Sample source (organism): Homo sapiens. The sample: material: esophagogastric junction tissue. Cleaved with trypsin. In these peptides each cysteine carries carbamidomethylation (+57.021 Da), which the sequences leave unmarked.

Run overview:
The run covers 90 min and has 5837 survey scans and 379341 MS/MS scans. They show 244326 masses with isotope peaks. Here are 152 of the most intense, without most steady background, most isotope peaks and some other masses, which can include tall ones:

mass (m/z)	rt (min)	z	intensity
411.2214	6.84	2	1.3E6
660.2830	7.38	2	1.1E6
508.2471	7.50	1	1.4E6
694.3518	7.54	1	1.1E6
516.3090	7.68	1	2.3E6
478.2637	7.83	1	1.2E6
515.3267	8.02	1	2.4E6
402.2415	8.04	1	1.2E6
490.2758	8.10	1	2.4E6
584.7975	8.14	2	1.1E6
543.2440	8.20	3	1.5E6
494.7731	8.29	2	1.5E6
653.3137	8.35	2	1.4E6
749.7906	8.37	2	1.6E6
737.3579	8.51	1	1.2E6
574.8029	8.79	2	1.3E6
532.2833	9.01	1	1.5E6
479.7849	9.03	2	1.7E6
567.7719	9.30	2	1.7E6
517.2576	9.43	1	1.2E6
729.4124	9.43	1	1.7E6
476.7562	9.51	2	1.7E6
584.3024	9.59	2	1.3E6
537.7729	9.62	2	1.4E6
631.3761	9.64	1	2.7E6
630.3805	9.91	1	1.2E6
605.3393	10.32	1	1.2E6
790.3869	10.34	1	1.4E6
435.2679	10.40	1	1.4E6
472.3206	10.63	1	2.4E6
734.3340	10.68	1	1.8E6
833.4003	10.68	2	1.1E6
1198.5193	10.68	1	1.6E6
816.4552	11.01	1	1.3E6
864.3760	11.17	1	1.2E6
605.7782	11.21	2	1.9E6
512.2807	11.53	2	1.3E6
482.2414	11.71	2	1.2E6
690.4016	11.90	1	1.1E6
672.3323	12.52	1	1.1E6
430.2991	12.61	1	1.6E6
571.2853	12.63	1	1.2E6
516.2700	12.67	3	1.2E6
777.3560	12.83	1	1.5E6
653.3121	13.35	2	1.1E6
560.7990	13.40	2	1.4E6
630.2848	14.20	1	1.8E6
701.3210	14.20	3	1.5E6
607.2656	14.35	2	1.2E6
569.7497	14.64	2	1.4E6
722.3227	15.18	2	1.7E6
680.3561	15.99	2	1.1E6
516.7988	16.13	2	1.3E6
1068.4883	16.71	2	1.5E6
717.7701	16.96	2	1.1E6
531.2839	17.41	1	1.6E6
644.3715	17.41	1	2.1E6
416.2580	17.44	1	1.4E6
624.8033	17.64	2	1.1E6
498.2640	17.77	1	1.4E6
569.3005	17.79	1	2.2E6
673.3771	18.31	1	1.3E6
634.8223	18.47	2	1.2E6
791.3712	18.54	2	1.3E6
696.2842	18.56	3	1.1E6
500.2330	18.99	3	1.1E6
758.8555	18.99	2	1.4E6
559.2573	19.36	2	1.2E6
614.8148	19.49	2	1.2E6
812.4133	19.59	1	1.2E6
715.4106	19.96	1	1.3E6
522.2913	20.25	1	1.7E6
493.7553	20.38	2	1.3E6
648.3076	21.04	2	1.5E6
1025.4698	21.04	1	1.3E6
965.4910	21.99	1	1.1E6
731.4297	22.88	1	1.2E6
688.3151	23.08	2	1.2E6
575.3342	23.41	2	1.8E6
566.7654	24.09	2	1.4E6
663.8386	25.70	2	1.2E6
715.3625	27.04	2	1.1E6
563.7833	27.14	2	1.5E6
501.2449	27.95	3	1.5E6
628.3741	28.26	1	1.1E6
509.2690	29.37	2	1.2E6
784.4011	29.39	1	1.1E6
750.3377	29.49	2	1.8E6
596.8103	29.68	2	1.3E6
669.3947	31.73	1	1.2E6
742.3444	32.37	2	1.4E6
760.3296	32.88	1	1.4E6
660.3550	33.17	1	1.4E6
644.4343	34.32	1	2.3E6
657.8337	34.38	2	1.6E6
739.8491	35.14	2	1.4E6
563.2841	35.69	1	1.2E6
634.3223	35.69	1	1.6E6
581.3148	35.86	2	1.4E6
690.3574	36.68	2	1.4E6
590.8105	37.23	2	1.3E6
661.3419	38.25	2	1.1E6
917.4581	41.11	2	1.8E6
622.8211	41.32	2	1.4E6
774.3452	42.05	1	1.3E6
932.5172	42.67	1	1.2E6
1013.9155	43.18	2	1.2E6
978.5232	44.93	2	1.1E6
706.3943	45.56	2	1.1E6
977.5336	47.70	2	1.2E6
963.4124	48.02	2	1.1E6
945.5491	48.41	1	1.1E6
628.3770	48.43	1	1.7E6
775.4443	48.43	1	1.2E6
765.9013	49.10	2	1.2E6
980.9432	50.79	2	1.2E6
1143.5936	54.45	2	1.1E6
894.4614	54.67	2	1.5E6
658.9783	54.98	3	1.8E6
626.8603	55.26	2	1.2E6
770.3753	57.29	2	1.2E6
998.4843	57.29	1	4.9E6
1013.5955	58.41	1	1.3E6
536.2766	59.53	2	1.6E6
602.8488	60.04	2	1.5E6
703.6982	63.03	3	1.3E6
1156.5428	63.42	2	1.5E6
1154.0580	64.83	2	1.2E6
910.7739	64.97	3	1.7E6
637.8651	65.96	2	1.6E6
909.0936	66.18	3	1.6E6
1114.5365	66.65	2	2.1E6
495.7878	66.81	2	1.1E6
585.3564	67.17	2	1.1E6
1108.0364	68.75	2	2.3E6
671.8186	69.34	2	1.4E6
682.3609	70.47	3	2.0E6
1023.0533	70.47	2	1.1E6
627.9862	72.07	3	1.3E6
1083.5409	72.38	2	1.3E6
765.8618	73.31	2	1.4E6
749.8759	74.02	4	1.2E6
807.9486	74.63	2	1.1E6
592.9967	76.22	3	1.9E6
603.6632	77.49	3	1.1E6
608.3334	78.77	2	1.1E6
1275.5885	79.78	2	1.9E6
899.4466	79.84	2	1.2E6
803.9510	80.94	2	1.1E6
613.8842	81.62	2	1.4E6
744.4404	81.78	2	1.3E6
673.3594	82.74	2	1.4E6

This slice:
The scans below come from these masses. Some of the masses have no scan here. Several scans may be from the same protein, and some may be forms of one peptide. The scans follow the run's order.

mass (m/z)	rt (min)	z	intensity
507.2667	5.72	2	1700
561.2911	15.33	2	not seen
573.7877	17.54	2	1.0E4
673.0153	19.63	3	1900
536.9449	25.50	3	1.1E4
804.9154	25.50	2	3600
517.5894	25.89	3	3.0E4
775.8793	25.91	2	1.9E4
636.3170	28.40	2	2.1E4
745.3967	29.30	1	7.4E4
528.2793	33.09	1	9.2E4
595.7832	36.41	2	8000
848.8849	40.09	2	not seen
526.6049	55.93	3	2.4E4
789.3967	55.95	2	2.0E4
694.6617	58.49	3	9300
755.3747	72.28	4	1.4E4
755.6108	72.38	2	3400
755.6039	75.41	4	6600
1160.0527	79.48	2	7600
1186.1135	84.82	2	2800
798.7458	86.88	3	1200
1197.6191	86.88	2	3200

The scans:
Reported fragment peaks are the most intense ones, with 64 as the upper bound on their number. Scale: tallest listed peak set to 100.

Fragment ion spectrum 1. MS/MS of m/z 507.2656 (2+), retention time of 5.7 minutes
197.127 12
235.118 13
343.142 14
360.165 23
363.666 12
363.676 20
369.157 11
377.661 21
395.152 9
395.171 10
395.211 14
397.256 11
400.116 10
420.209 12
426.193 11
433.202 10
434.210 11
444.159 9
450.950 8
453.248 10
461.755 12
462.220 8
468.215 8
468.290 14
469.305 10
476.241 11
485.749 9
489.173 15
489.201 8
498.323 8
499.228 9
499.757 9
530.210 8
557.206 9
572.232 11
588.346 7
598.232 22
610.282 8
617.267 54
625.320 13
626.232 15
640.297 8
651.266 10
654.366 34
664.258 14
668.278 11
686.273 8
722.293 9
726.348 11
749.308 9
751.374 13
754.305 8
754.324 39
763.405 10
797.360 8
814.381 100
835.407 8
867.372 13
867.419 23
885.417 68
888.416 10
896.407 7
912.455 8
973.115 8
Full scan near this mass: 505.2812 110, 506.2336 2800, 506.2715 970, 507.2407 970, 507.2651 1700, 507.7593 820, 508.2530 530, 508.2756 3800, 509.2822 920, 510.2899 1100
Peptide candidates:
  KACGEAHLK | 99%
Protein: Deoxyribose-phosphate aldolase (DERA, Q9Y315)
What each peak is:
y7 814.381
y8 885.417
b6 617.267
b7 754.324
y6 654.366
b3 360.165
b8 867.419
b7^2 377.661
b3-NH3 343.142
y4 468.290
b8^2 434.210
b7-NH3^2 369.157
y3 397.256
y7-NH3 797.360

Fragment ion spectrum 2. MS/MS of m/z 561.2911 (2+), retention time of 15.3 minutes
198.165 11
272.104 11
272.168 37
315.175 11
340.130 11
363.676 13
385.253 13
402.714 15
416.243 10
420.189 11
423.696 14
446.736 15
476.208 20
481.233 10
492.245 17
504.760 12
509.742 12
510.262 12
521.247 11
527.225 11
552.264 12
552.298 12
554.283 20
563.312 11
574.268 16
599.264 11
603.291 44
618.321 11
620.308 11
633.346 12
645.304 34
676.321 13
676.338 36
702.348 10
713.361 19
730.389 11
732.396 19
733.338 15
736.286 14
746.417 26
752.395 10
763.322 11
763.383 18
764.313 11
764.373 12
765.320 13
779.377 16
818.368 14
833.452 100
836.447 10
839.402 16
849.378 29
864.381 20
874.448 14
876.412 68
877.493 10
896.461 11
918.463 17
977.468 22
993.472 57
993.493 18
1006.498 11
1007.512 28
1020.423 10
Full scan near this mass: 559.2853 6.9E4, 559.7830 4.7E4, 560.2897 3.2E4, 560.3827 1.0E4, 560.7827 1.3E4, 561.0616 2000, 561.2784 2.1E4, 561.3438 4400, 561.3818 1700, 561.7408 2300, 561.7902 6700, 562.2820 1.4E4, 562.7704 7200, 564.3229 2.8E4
Peptide candidates:
  KCSGVACLVK | 99%
Protein: Actin nucleation-promoting factor WASL (WASL, O00401)
What each peak is:
y8 833.452
b8 876.412
b6 603.291
y7 746.417
y9 993.493
parent-H2O^2 552.298
b2-NH3 272.104
b7 763.322

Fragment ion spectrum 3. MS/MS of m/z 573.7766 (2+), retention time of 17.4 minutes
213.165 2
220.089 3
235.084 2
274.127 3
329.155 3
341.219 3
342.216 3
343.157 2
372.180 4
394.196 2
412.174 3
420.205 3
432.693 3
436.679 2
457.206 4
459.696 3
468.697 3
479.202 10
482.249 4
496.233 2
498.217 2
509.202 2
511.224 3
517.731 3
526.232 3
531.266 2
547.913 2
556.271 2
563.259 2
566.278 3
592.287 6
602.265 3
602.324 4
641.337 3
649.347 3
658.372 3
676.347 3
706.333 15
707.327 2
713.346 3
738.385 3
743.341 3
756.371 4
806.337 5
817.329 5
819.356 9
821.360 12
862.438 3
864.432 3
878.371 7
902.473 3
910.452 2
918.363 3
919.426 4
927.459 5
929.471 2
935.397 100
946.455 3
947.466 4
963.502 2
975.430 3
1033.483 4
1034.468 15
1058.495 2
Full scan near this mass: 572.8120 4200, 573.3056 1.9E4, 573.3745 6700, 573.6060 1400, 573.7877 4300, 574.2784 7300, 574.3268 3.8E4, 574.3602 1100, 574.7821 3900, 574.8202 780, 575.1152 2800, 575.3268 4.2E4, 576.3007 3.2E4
Peptide candidates:
  INIYHNTASN | 65%
Protein: Ena/VASP-like protein (EVL, Q9UI08), if the peptide is right
What each peak is:
b8 927.459
y7 806.337
y8 919.426
y9 1033.483
b3 341.219
y2 220.089
b5 641.337
b7-NH3^2 420.205
b8-NH3 910.452

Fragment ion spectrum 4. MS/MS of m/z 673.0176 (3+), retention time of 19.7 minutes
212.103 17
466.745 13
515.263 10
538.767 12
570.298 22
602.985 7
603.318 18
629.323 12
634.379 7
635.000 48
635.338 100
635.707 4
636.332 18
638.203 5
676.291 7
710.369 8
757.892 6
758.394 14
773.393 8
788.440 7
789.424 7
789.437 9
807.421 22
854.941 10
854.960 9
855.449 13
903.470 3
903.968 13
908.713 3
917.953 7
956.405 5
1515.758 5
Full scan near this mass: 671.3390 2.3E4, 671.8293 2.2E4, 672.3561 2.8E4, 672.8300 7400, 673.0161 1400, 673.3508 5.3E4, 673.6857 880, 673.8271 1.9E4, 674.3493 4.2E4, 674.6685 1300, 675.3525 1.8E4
Peptide candidates:
  GGPPPPPPPPHNSGPPPPPAR | 75%
Protein: Actin nucleation-promoting factor WASL (WASL, O00401), if the peptide is right
What each peak is:
y19^3+i 635.338
y19^3 635.000
y12-H2O^2 603.318
b3 212.103
y17^2+i 855.449
y17^2 854.941
y8 788.440
y15^2 757.892
y18^2 903.470

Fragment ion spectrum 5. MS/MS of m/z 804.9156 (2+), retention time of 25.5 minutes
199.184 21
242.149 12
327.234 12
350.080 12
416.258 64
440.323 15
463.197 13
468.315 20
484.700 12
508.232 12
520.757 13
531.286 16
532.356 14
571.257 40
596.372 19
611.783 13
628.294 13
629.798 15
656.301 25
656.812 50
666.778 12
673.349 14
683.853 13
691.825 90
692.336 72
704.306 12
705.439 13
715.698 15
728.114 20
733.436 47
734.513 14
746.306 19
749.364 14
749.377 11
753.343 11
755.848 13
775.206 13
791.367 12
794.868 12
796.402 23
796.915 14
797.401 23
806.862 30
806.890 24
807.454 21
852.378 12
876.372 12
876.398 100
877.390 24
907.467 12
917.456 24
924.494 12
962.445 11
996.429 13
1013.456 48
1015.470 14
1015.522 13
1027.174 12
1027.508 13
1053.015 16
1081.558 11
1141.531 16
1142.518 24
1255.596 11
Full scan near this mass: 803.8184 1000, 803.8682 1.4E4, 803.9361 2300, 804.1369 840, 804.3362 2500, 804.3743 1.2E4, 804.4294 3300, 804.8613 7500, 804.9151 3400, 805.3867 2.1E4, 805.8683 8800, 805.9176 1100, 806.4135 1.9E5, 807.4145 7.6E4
Peptide candidates:
  LIAGIQHGCQDIGAR | 65%
Protein: Inosine-5'-monophosphate dehydrogenase 1 (IMPDH1, P20839), if the peptide is right
What each peak is:
y8 876.398
y13^2 691.825
y4 416.258
y9 1013.456
b7 733.436
y10^2 571.257
y12^2 656.301
parent-NH3^2 796.402
a2 199.184
b5 468.315
b6 596.372
y10 1141.531
y5 531.286
a5 440.323
b13-H2O^2 673.349
a7 705.439
y9-NH3 996.429
IAG internal 242.149

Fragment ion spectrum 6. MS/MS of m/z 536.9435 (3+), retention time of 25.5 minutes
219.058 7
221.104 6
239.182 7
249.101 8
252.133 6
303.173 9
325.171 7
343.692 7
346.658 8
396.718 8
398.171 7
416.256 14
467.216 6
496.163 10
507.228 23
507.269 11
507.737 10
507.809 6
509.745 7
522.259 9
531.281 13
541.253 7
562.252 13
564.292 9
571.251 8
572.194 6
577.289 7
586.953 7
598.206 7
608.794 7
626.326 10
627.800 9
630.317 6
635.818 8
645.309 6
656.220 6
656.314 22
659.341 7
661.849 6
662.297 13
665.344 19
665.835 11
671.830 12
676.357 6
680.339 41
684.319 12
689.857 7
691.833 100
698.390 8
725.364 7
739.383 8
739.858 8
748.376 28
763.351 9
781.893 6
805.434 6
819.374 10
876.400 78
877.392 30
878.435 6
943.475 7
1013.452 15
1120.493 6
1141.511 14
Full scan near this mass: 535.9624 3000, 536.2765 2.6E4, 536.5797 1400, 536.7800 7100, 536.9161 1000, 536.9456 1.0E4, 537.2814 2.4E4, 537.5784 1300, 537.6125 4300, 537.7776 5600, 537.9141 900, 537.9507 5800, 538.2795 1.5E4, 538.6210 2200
Peptide candidates:
  LIAGIQHGCQDIGAR | 99%
Protein: Inosine-5'-monophosphate dehydrogenase 1 (IMPDH1, P20839)
What each peak is:
y13^2 691.833
y8 876.400
y14^2 748.376
y9^2 507.228
y12^2 656.314
y9 1013.452
y4 416.256
y10 1141.511
y5 531.281
y10-H2O^2 562.252
y7 819.374
y3 303.173
y11^2 627.800
y14-H2O^2 739.383
y10^2 571.251
y14-NH3^2 739.858
y6 659.341
b12-NH3^2 645.309

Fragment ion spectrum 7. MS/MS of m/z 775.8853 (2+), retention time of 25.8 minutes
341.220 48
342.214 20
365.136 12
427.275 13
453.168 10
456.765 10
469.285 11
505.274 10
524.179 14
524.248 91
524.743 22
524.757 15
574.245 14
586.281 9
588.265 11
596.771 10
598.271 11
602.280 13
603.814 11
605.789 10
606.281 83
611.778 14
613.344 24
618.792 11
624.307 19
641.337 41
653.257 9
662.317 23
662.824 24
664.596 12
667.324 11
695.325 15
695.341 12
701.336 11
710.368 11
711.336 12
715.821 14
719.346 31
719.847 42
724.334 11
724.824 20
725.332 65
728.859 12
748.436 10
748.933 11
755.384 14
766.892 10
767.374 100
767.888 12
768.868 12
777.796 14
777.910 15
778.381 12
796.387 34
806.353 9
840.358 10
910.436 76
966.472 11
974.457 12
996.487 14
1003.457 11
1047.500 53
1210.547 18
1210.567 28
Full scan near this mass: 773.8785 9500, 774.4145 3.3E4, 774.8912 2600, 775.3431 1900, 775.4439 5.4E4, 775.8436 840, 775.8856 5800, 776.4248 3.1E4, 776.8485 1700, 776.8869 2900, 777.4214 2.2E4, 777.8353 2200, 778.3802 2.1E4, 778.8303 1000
Peptide candidates:
  INIYHNTASNTFR | 99%
Protein: Ena/VASP-like protein (EVL, Q9UI08)
What each peak is:
parent-NH3^2 767.374
y9^2 524.248
y8 910.436
y9 1047.500
b3 341.220
y12^2+i 719.847
b5 641.337
y7 796.387
y12^2 719.346
y10 1210.567
a5 613.344
y11^2+i 662.824
y11^2 662.317
y5 624.307
b6 755.384
b9-H2O 996.487
y6 695.341
y7-H2O 778.381
y10^2 605.789
y10-H2O^2 596.771
parent-H2O^2 766.892

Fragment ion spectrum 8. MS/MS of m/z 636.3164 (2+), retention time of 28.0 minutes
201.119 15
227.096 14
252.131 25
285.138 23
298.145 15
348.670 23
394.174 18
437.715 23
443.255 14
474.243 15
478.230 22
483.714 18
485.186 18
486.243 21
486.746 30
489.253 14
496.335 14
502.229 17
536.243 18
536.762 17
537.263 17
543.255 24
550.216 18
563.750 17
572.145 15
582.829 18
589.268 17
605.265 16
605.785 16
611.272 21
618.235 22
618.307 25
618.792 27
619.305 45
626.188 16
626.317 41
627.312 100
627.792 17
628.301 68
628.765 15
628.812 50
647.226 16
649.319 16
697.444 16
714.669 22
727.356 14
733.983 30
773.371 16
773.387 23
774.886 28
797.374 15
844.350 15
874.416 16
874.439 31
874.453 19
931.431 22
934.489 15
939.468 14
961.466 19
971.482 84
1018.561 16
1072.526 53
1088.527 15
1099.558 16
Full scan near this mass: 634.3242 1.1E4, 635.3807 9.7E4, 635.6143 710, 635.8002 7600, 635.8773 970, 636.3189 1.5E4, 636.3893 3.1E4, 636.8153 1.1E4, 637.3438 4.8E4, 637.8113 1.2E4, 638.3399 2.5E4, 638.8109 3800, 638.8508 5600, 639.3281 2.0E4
Peptide candidates:
  QATPTFHQWR | 99%
Protein: Ena/VASP-like protein (EVL, Q9UI08)
What each peak is:
parent-H2O^2 627.312
y7 971.482
b6-H2O 628.301
y8 1072.526
y4 626.317
y6 874.439
y6^2 437.715
y5 773.387
y7^2 486.243
y8^2+i 537.263
y8^2 536.762
parent-NH3^2 627.792
PTFHQW internal 797.374
y3 489.253

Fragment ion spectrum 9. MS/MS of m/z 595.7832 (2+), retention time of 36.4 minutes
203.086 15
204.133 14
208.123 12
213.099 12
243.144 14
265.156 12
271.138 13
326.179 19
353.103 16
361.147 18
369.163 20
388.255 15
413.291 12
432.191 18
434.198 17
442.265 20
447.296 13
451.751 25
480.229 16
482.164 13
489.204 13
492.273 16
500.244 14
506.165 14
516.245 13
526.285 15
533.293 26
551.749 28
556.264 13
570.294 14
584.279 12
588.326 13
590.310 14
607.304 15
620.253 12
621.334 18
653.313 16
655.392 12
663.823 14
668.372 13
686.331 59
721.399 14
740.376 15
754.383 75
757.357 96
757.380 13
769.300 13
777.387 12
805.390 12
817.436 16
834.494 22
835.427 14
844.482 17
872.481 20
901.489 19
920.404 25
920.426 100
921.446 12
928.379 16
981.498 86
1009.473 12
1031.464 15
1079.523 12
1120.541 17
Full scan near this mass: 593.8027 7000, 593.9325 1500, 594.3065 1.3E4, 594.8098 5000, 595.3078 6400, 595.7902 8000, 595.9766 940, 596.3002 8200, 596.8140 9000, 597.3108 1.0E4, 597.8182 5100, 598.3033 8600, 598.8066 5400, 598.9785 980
Peptide candidates:
  AAQYACSLLGH | 99%
Protein: Peroxisomal membrane protein 11B (PEX11B, O96011)
What each peak is:
y8 920.426
y7 757.357
y6 686.331
y10-NH3^2 551.749
y3 326.179
ACSL internal 432.191
b4 434.198
y9-NH3 1031.464
y5 526.285
a3 243.144
b3 271.138
YACS internal 482.164
y2 213.099

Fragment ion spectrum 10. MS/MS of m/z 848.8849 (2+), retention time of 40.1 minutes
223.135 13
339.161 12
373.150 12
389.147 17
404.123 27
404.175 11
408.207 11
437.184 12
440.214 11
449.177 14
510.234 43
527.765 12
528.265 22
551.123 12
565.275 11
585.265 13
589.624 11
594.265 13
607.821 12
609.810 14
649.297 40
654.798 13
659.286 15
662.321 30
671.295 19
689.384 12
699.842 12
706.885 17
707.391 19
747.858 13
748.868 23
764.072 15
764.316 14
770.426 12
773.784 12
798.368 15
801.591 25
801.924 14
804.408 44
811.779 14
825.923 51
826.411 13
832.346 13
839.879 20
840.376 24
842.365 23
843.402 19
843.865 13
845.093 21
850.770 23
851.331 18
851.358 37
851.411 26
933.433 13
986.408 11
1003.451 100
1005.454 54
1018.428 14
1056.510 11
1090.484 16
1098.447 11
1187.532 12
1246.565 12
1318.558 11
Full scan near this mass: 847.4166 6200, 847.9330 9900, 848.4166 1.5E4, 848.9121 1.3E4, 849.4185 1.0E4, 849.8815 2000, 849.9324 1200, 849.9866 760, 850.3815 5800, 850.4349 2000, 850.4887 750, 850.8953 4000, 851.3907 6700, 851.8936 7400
Peptide candidates:
  [-17.0265]-QVQNGPSPDEMDIQR | 90%
Protein: Ena/VASP-like protein (EVL, Q9UI08)
What each peak is:
y8 1003.451
b5 510.234
y5 662.321
parent-NH3^2 840.376
parent-H2O^2 839.879
y12-NH3^2 671.295
y9 1090.484
b10-NH3 1018.428
y10-H2O^2 585.265
y10^2 594.265
b3 339.161
y10 1187.532
y8-NH3 986.408

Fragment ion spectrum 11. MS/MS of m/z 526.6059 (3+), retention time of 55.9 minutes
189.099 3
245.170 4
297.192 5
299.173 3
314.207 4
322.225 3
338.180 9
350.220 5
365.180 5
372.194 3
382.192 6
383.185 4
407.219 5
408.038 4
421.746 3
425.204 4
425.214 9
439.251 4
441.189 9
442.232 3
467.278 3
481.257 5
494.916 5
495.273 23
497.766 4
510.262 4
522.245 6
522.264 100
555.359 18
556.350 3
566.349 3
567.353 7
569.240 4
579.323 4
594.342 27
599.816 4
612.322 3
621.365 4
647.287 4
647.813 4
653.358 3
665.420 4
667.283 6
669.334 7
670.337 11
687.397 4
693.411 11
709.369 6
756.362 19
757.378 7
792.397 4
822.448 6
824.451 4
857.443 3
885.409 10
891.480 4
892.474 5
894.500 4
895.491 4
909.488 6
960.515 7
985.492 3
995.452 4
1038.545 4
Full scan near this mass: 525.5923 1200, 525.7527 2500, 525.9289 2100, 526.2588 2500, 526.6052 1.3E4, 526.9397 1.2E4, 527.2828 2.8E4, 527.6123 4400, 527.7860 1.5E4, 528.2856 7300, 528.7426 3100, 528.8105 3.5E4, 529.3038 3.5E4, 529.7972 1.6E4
Peptide candidates:
  LMHLVVESFPSYR | 99%
Protein: Queuosine 5'-phosphate N-glycosylase/hydrolase (QNG1, Q5T6V5)
What each peak is:
y4 522.264
b5 594.342
b4 495.273
y6 756.362
b6 693.411
y7 885.409
y3 425.214
y2 338.180
y5 669.334
b7 822.448
b8 909.488
b3 382.192
HLV internal 350.220
MHLV internal 481.257
a6 665.420
b9-H2O 1038.545
b8-H2O 891.480
a5 566.349
a4 467.278

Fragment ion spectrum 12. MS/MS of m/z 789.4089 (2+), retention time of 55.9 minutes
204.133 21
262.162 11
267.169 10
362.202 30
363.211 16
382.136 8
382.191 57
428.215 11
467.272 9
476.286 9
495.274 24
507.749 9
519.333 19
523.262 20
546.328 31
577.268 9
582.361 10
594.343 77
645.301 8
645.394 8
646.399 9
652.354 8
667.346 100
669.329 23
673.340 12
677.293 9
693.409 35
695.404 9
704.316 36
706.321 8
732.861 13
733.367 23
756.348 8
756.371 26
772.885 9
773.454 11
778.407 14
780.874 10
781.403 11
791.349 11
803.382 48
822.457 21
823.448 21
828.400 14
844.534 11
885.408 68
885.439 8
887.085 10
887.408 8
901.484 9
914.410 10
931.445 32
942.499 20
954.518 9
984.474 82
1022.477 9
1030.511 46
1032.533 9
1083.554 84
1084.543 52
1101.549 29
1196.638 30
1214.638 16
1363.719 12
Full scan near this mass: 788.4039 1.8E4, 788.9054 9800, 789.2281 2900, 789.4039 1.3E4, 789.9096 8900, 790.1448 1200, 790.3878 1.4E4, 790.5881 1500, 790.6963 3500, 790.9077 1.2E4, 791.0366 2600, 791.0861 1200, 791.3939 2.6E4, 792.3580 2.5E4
The same neutral mass as scan 11, at another charge and at about the same time. Recurring here: scan 11's b3, b4, b5, b6, b7, y5, y6 and y7.
Peptide candidates:
  LMHLVVESFPSYR | 99%
Protein: Queuosine 5'-phosphate N-glycosylase/hydrolase (QNG1, Q5T6V5)
What each peak is:
y11^2 667.346
y9 1083.554
y8 984.474
b5 594.343
y7 885.408
b3 382.191
b6 693.409
y10 1196.638
y6 756.371
b4 495.274
y5 669.329
b7 822.457
y12^2 732.861

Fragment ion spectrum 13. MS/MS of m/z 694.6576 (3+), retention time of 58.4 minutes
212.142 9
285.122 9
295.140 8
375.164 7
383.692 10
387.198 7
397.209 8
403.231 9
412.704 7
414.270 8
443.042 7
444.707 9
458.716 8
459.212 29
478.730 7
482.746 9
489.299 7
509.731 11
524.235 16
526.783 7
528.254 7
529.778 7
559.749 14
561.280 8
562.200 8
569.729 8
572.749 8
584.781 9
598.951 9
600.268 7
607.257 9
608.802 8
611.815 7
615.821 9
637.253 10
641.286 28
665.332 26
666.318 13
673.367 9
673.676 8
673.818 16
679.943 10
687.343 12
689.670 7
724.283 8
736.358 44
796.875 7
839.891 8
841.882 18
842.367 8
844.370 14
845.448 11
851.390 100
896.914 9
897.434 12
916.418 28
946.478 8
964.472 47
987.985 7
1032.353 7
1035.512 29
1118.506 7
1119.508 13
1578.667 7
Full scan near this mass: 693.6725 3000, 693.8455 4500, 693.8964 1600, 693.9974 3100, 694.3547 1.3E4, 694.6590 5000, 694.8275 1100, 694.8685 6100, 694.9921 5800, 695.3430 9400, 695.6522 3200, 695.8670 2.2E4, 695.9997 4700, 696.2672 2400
Peptide candidates:
  M[+15.9949]KPAGSVNDMALDAFDLDR | 99%
Protein: Ena/VASP-like protein (EVL, Q9UI08)
What each peak is:
y7 851.390
y8 964.472
y6 736.358
y9 1035.512
b9 916.418
y11^2 641.286
y5 665.332
b13^2 673.818
b10^2 524.235
b11^2 559.749
b7 687.343
b2-CH4SO 212.142
b17^2 896.914
y3 403.231
y8^2 482.746
b9^2 458.716
y8-H2O 946.478
b11 1118.506

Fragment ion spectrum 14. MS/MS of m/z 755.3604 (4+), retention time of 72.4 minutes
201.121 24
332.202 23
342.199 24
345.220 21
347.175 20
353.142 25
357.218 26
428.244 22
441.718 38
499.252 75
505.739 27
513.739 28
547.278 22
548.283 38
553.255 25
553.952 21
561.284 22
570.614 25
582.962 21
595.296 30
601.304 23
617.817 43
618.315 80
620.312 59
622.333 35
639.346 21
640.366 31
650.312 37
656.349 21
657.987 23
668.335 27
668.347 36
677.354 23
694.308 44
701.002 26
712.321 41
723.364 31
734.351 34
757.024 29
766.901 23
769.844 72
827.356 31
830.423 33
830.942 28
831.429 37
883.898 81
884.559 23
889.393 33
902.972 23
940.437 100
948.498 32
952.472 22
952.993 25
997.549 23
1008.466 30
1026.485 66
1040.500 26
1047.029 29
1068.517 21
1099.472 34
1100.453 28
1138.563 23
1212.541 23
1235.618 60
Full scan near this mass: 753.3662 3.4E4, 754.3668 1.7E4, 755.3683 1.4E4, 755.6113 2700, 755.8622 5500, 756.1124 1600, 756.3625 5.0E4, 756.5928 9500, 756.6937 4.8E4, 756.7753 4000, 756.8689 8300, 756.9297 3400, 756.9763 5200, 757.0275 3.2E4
Peptide candidates:
  GEKPNGEINSILLDYYLWDYAHDHR | 90%
Protein: Queuosine 5'-phosphate N-glycosylase/hydrolase (QNG1, Q5T6V5)
What each peak is:
y14^2 940.437
y13^2 883.898
b12-NH3^2 618.315
y11^2 769.844
b10 1026.485
b12-NH3 1235.618
b7-H2O 694.308
b12-H2O^2 617.817
b7 712.321
y8 1099.472
y12^2 827.356
b10-H2O 1008.466
b10^2 513.739
y16^2 1040.500
LLD internal 342.199
y9 1212.541
b11-H2O^2 561.284

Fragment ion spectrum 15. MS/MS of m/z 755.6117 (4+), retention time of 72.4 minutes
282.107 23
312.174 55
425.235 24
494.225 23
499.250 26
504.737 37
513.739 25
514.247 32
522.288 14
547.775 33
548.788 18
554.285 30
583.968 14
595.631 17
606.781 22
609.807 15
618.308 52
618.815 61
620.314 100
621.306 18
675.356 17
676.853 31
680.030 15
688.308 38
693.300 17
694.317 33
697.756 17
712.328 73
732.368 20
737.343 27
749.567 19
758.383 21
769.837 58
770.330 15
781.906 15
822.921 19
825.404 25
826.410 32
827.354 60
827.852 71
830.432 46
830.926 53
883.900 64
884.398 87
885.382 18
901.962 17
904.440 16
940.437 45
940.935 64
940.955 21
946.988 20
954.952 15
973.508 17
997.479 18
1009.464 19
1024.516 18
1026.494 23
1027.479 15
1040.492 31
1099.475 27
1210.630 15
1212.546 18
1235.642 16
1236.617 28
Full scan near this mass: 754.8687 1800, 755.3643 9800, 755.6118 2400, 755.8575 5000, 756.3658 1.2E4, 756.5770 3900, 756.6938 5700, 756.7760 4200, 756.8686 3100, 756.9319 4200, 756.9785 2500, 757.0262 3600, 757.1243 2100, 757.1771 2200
Peptide candidates:
  GEKPNGEINSILLDYYLWDYAHDHR selected as M+1 | 50%
  GEKPNGEIN[+0.9840]SILLDYYLWDYAHDHR | 35%
The extra dalton could be deamidation or an isotope peak.
Protein: Queuosine 5'-phosphate N-glycosylase/hydrolase (QNG1, Q5T6V5)
What each peak is, taking the likeliest candidate:
y13^2+i 884.398
b7 712.328
y12^2+i 827.852
y14^2+i 940.935
y13^2 883.900
b12-NH3^2+i 618.815
y12^2 827.354
y11^2 769.837
y2 312.174
b12-NH3^2 618.308
y14^2 940.437
y10^2 688.308
b10-H2O^2 504.737
b7-H2O 694.317
b8+i 826.410
y16^2 1040.492
y8 1099.475
b8 825.404
b10^2 513.739
b10 1026.494
y9^2 606.781
b14-NH3^2 732.368
b10-NH3 1009.464
y9 1212.546
b12-NH3 1235.642

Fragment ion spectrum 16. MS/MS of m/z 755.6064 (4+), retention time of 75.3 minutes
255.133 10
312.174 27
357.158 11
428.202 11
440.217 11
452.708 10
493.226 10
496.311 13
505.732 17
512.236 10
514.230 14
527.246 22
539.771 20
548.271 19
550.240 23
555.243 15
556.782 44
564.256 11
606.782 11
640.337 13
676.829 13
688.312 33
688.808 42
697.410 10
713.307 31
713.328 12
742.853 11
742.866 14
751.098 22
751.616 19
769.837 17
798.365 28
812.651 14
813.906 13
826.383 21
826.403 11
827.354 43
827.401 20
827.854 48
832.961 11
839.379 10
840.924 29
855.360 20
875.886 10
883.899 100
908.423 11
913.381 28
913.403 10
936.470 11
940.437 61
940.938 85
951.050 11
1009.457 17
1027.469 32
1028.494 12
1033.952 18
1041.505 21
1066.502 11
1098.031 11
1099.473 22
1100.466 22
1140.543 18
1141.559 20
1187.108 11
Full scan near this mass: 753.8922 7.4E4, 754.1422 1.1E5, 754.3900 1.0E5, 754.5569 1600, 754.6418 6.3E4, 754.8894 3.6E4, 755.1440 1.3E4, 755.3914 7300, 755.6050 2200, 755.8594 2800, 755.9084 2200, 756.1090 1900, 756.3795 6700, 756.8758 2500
Against scan 14, this peptide measures about 0.98 Da heavier. Shared peaks include scan 14's y8, y11^2, y12^2 and y13^2. Shifted by that mass, divided by the ion's charge: scan 14's b7 to 713.307, b10 to 1027.469, b10^2 to 514.230.
Peptide candidates:
  GEKPN[+0.9840]GEINSILLDYYLWDYAHDHR | 95%
Protein: Queuosine 5'-phosphate N-glycosylase/hydrolase (QNG1, Q5T6V5)
What each peak is:
y13^2 883.899
b9 940.437
y12^2+i 827.854
y12^2 827.354
y10^2+i 688.808
y10^2 688.312
b10 1027.469
b7 713.307
y7 913.381
y6 798.365
y2 312.174
y8^2 550.240
b5 527.246
parent-H2O^4 751.098
y8 1099.473
b11 1140.543
y11^2 769.837
b10-H2O 1009.457
b10-NH3^2 505.732
LDYY internal 555.243
b10^2 514.230
b15-H2O^2 813.906
YYL internal 440.217
b7^2 357.158
y9^2 606.782
y4 564.256
b8 826.403
PN[+0.9840]GEI internal 512.236

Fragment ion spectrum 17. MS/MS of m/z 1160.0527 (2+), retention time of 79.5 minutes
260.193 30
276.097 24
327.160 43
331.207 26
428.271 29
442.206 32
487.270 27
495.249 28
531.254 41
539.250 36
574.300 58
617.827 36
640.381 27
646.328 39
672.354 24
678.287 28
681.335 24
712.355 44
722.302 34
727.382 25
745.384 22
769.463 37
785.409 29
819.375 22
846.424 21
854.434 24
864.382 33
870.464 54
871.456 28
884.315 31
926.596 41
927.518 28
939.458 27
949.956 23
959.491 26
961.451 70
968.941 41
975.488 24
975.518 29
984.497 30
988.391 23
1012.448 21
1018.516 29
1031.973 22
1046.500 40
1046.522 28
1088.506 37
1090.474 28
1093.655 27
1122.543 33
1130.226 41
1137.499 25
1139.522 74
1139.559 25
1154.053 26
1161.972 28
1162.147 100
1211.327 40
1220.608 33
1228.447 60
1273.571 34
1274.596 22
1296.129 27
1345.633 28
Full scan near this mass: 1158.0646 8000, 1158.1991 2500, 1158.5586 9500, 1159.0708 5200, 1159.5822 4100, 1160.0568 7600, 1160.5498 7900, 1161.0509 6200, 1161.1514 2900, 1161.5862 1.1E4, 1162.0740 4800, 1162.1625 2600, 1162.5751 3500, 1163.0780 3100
Peptide candidates:
  MGSLLAATTEAPGEYFFSDGVR | 30%
Protein: Inosine-5'-monophosphate dehydrogenase 1 (IMPDH1, P20839), if the peptide is right
What each peak is:
y11 1273.571
a11 1018.516
b11 1046.522
y3 331.207
b8-H2O 727.382
b3 276.097
b10 975.488
b8 745.384
b9 846.424

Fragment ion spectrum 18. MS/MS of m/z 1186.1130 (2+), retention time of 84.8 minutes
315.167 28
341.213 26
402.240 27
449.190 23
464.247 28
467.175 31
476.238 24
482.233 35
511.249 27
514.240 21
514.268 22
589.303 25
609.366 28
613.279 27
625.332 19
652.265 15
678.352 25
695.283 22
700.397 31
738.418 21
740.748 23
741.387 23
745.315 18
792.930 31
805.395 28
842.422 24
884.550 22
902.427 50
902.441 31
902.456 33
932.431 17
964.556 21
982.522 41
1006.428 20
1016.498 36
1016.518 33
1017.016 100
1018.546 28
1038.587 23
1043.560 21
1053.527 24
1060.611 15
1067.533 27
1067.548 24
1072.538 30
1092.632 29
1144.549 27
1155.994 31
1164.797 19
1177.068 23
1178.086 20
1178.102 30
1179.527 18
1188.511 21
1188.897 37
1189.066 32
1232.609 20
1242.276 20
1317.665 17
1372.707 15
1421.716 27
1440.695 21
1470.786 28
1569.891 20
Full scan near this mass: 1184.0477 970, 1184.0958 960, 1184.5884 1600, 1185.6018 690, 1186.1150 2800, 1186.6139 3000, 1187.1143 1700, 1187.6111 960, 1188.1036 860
Peptide candidates:
  VQIPGLENLQMFVPDTLAEEK | 90%
Protein: Mitogen-activated protein kinase kinase kinase 4 (MAP3K4, Q9Y6R4)
What each peak is:
y8 902.441
y19^2 1072.538
y7 805.395
b3 341.213
y4 476.238
b9 964.556

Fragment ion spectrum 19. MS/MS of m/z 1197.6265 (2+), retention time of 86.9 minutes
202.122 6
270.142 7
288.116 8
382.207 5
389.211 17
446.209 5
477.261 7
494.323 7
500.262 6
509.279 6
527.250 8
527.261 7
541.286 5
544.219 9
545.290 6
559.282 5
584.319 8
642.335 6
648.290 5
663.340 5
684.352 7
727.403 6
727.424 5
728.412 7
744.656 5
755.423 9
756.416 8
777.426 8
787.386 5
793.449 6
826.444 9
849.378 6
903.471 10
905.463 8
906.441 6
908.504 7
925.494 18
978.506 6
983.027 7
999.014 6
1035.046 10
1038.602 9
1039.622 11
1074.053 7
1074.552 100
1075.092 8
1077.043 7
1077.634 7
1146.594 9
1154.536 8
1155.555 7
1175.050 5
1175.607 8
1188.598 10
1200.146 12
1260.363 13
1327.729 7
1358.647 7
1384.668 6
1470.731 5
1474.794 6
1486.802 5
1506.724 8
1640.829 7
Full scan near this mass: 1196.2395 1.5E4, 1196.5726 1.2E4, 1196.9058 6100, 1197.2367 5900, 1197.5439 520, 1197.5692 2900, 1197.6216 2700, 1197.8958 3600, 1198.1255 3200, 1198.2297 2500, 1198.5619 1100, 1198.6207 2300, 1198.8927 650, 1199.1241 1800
Peptide candidates:
  FVPSNPIGILTTSYCELLQNK | 90%
Protein: Protein phosphatase PTC7 homolog (PPTC7, Q8NI37)
What each peak is:
y19^2 1074.552
y16^2 925.494
y3 389.211
parent-H2O^2 1188.598
b7 755.423
b10 1038.602
y9 1154.536
b9-NH3 908.504
b5-H2O 527.261
b13 1327.729
b6 642.335
y6-NH3 727.403
NPIG internal 382.207

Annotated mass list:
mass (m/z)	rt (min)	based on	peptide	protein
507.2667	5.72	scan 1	KACGEAHLK	DERA
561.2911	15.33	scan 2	KCSGVACLVK	WASL
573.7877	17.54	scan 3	INIYHNTASN (uncertain)	EVL, if the peptide is right
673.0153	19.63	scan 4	GGPPPPPPPPHNSGPPPPPAR (uncertain)	WASL, if the peptide is right
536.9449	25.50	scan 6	LIAGIQHGCQDIGAR	IMPDH1
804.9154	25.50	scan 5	LIAGIQHGCQDIGAR (uncertain)	IMPDH1, if the peptide is right
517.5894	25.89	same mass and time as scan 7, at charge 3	INIYHNTASNTFR	EVL
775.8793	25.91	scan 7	INIYHNTASNTFR	EVL
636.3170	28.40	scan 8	QATPTFHQWR	EVL
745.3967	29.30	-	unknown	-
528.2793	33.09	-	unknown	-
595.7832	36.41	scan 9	AAQYACSLLGH	PEX11B
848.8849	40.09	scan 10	[-17.0265]-QVQNGPSPDEMDIQR	EVL
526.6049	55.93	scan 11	LMHLVVESFPSYR	QNG1
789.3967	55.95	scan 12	LMHLVVESFPSYR	QNG1
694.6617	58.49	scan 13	M[+15.9949]KPAGSVNDMALDAFDLDR	EVL
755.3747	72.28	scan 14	GEKPNGEINSILLDYYLWDYAHDHR	QNG1
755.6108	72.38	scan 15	GEKPNGEINSILLDYYLWDYAHDHR selected as M+1 (uncertain)	QNG1
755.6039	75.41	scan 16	GEKPN[+0.9840]GEINSILLDYYLWDYAHDHR	QNG1
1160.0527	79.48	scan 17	MGSLLAATTEAPGEYFFSDGVR (only a guess)	IMPDH1, if the peptide is right
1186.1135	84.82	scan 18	VQIPGLENLQMFVPDTLAEEK	MAP3K4
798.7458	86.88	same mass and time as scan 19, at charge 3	FVPSNPIGILTTSYCELLQNK	PPTC7
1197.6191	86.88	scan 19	FVPSNPIGILTTSYCELLQNK	PPTC7

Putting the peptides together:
- Scans 7, 8, 10 and 13: 4 peptides of Ena/VASP-like protein (EVL, Q9UI08). These scans cover residues 36-48, 73-82, 124-138 and 364-382 of its 416 residues. Scan 3 may belong here too.
- Scans 11, 12, 14, 15 and 16: 2 peptides of Queuosine 5'-phosphate N-glycosylase/hydrolase (QNG1, Q5T6V5). These scans cover residues 181-193 and 301-325 of its 341 residues.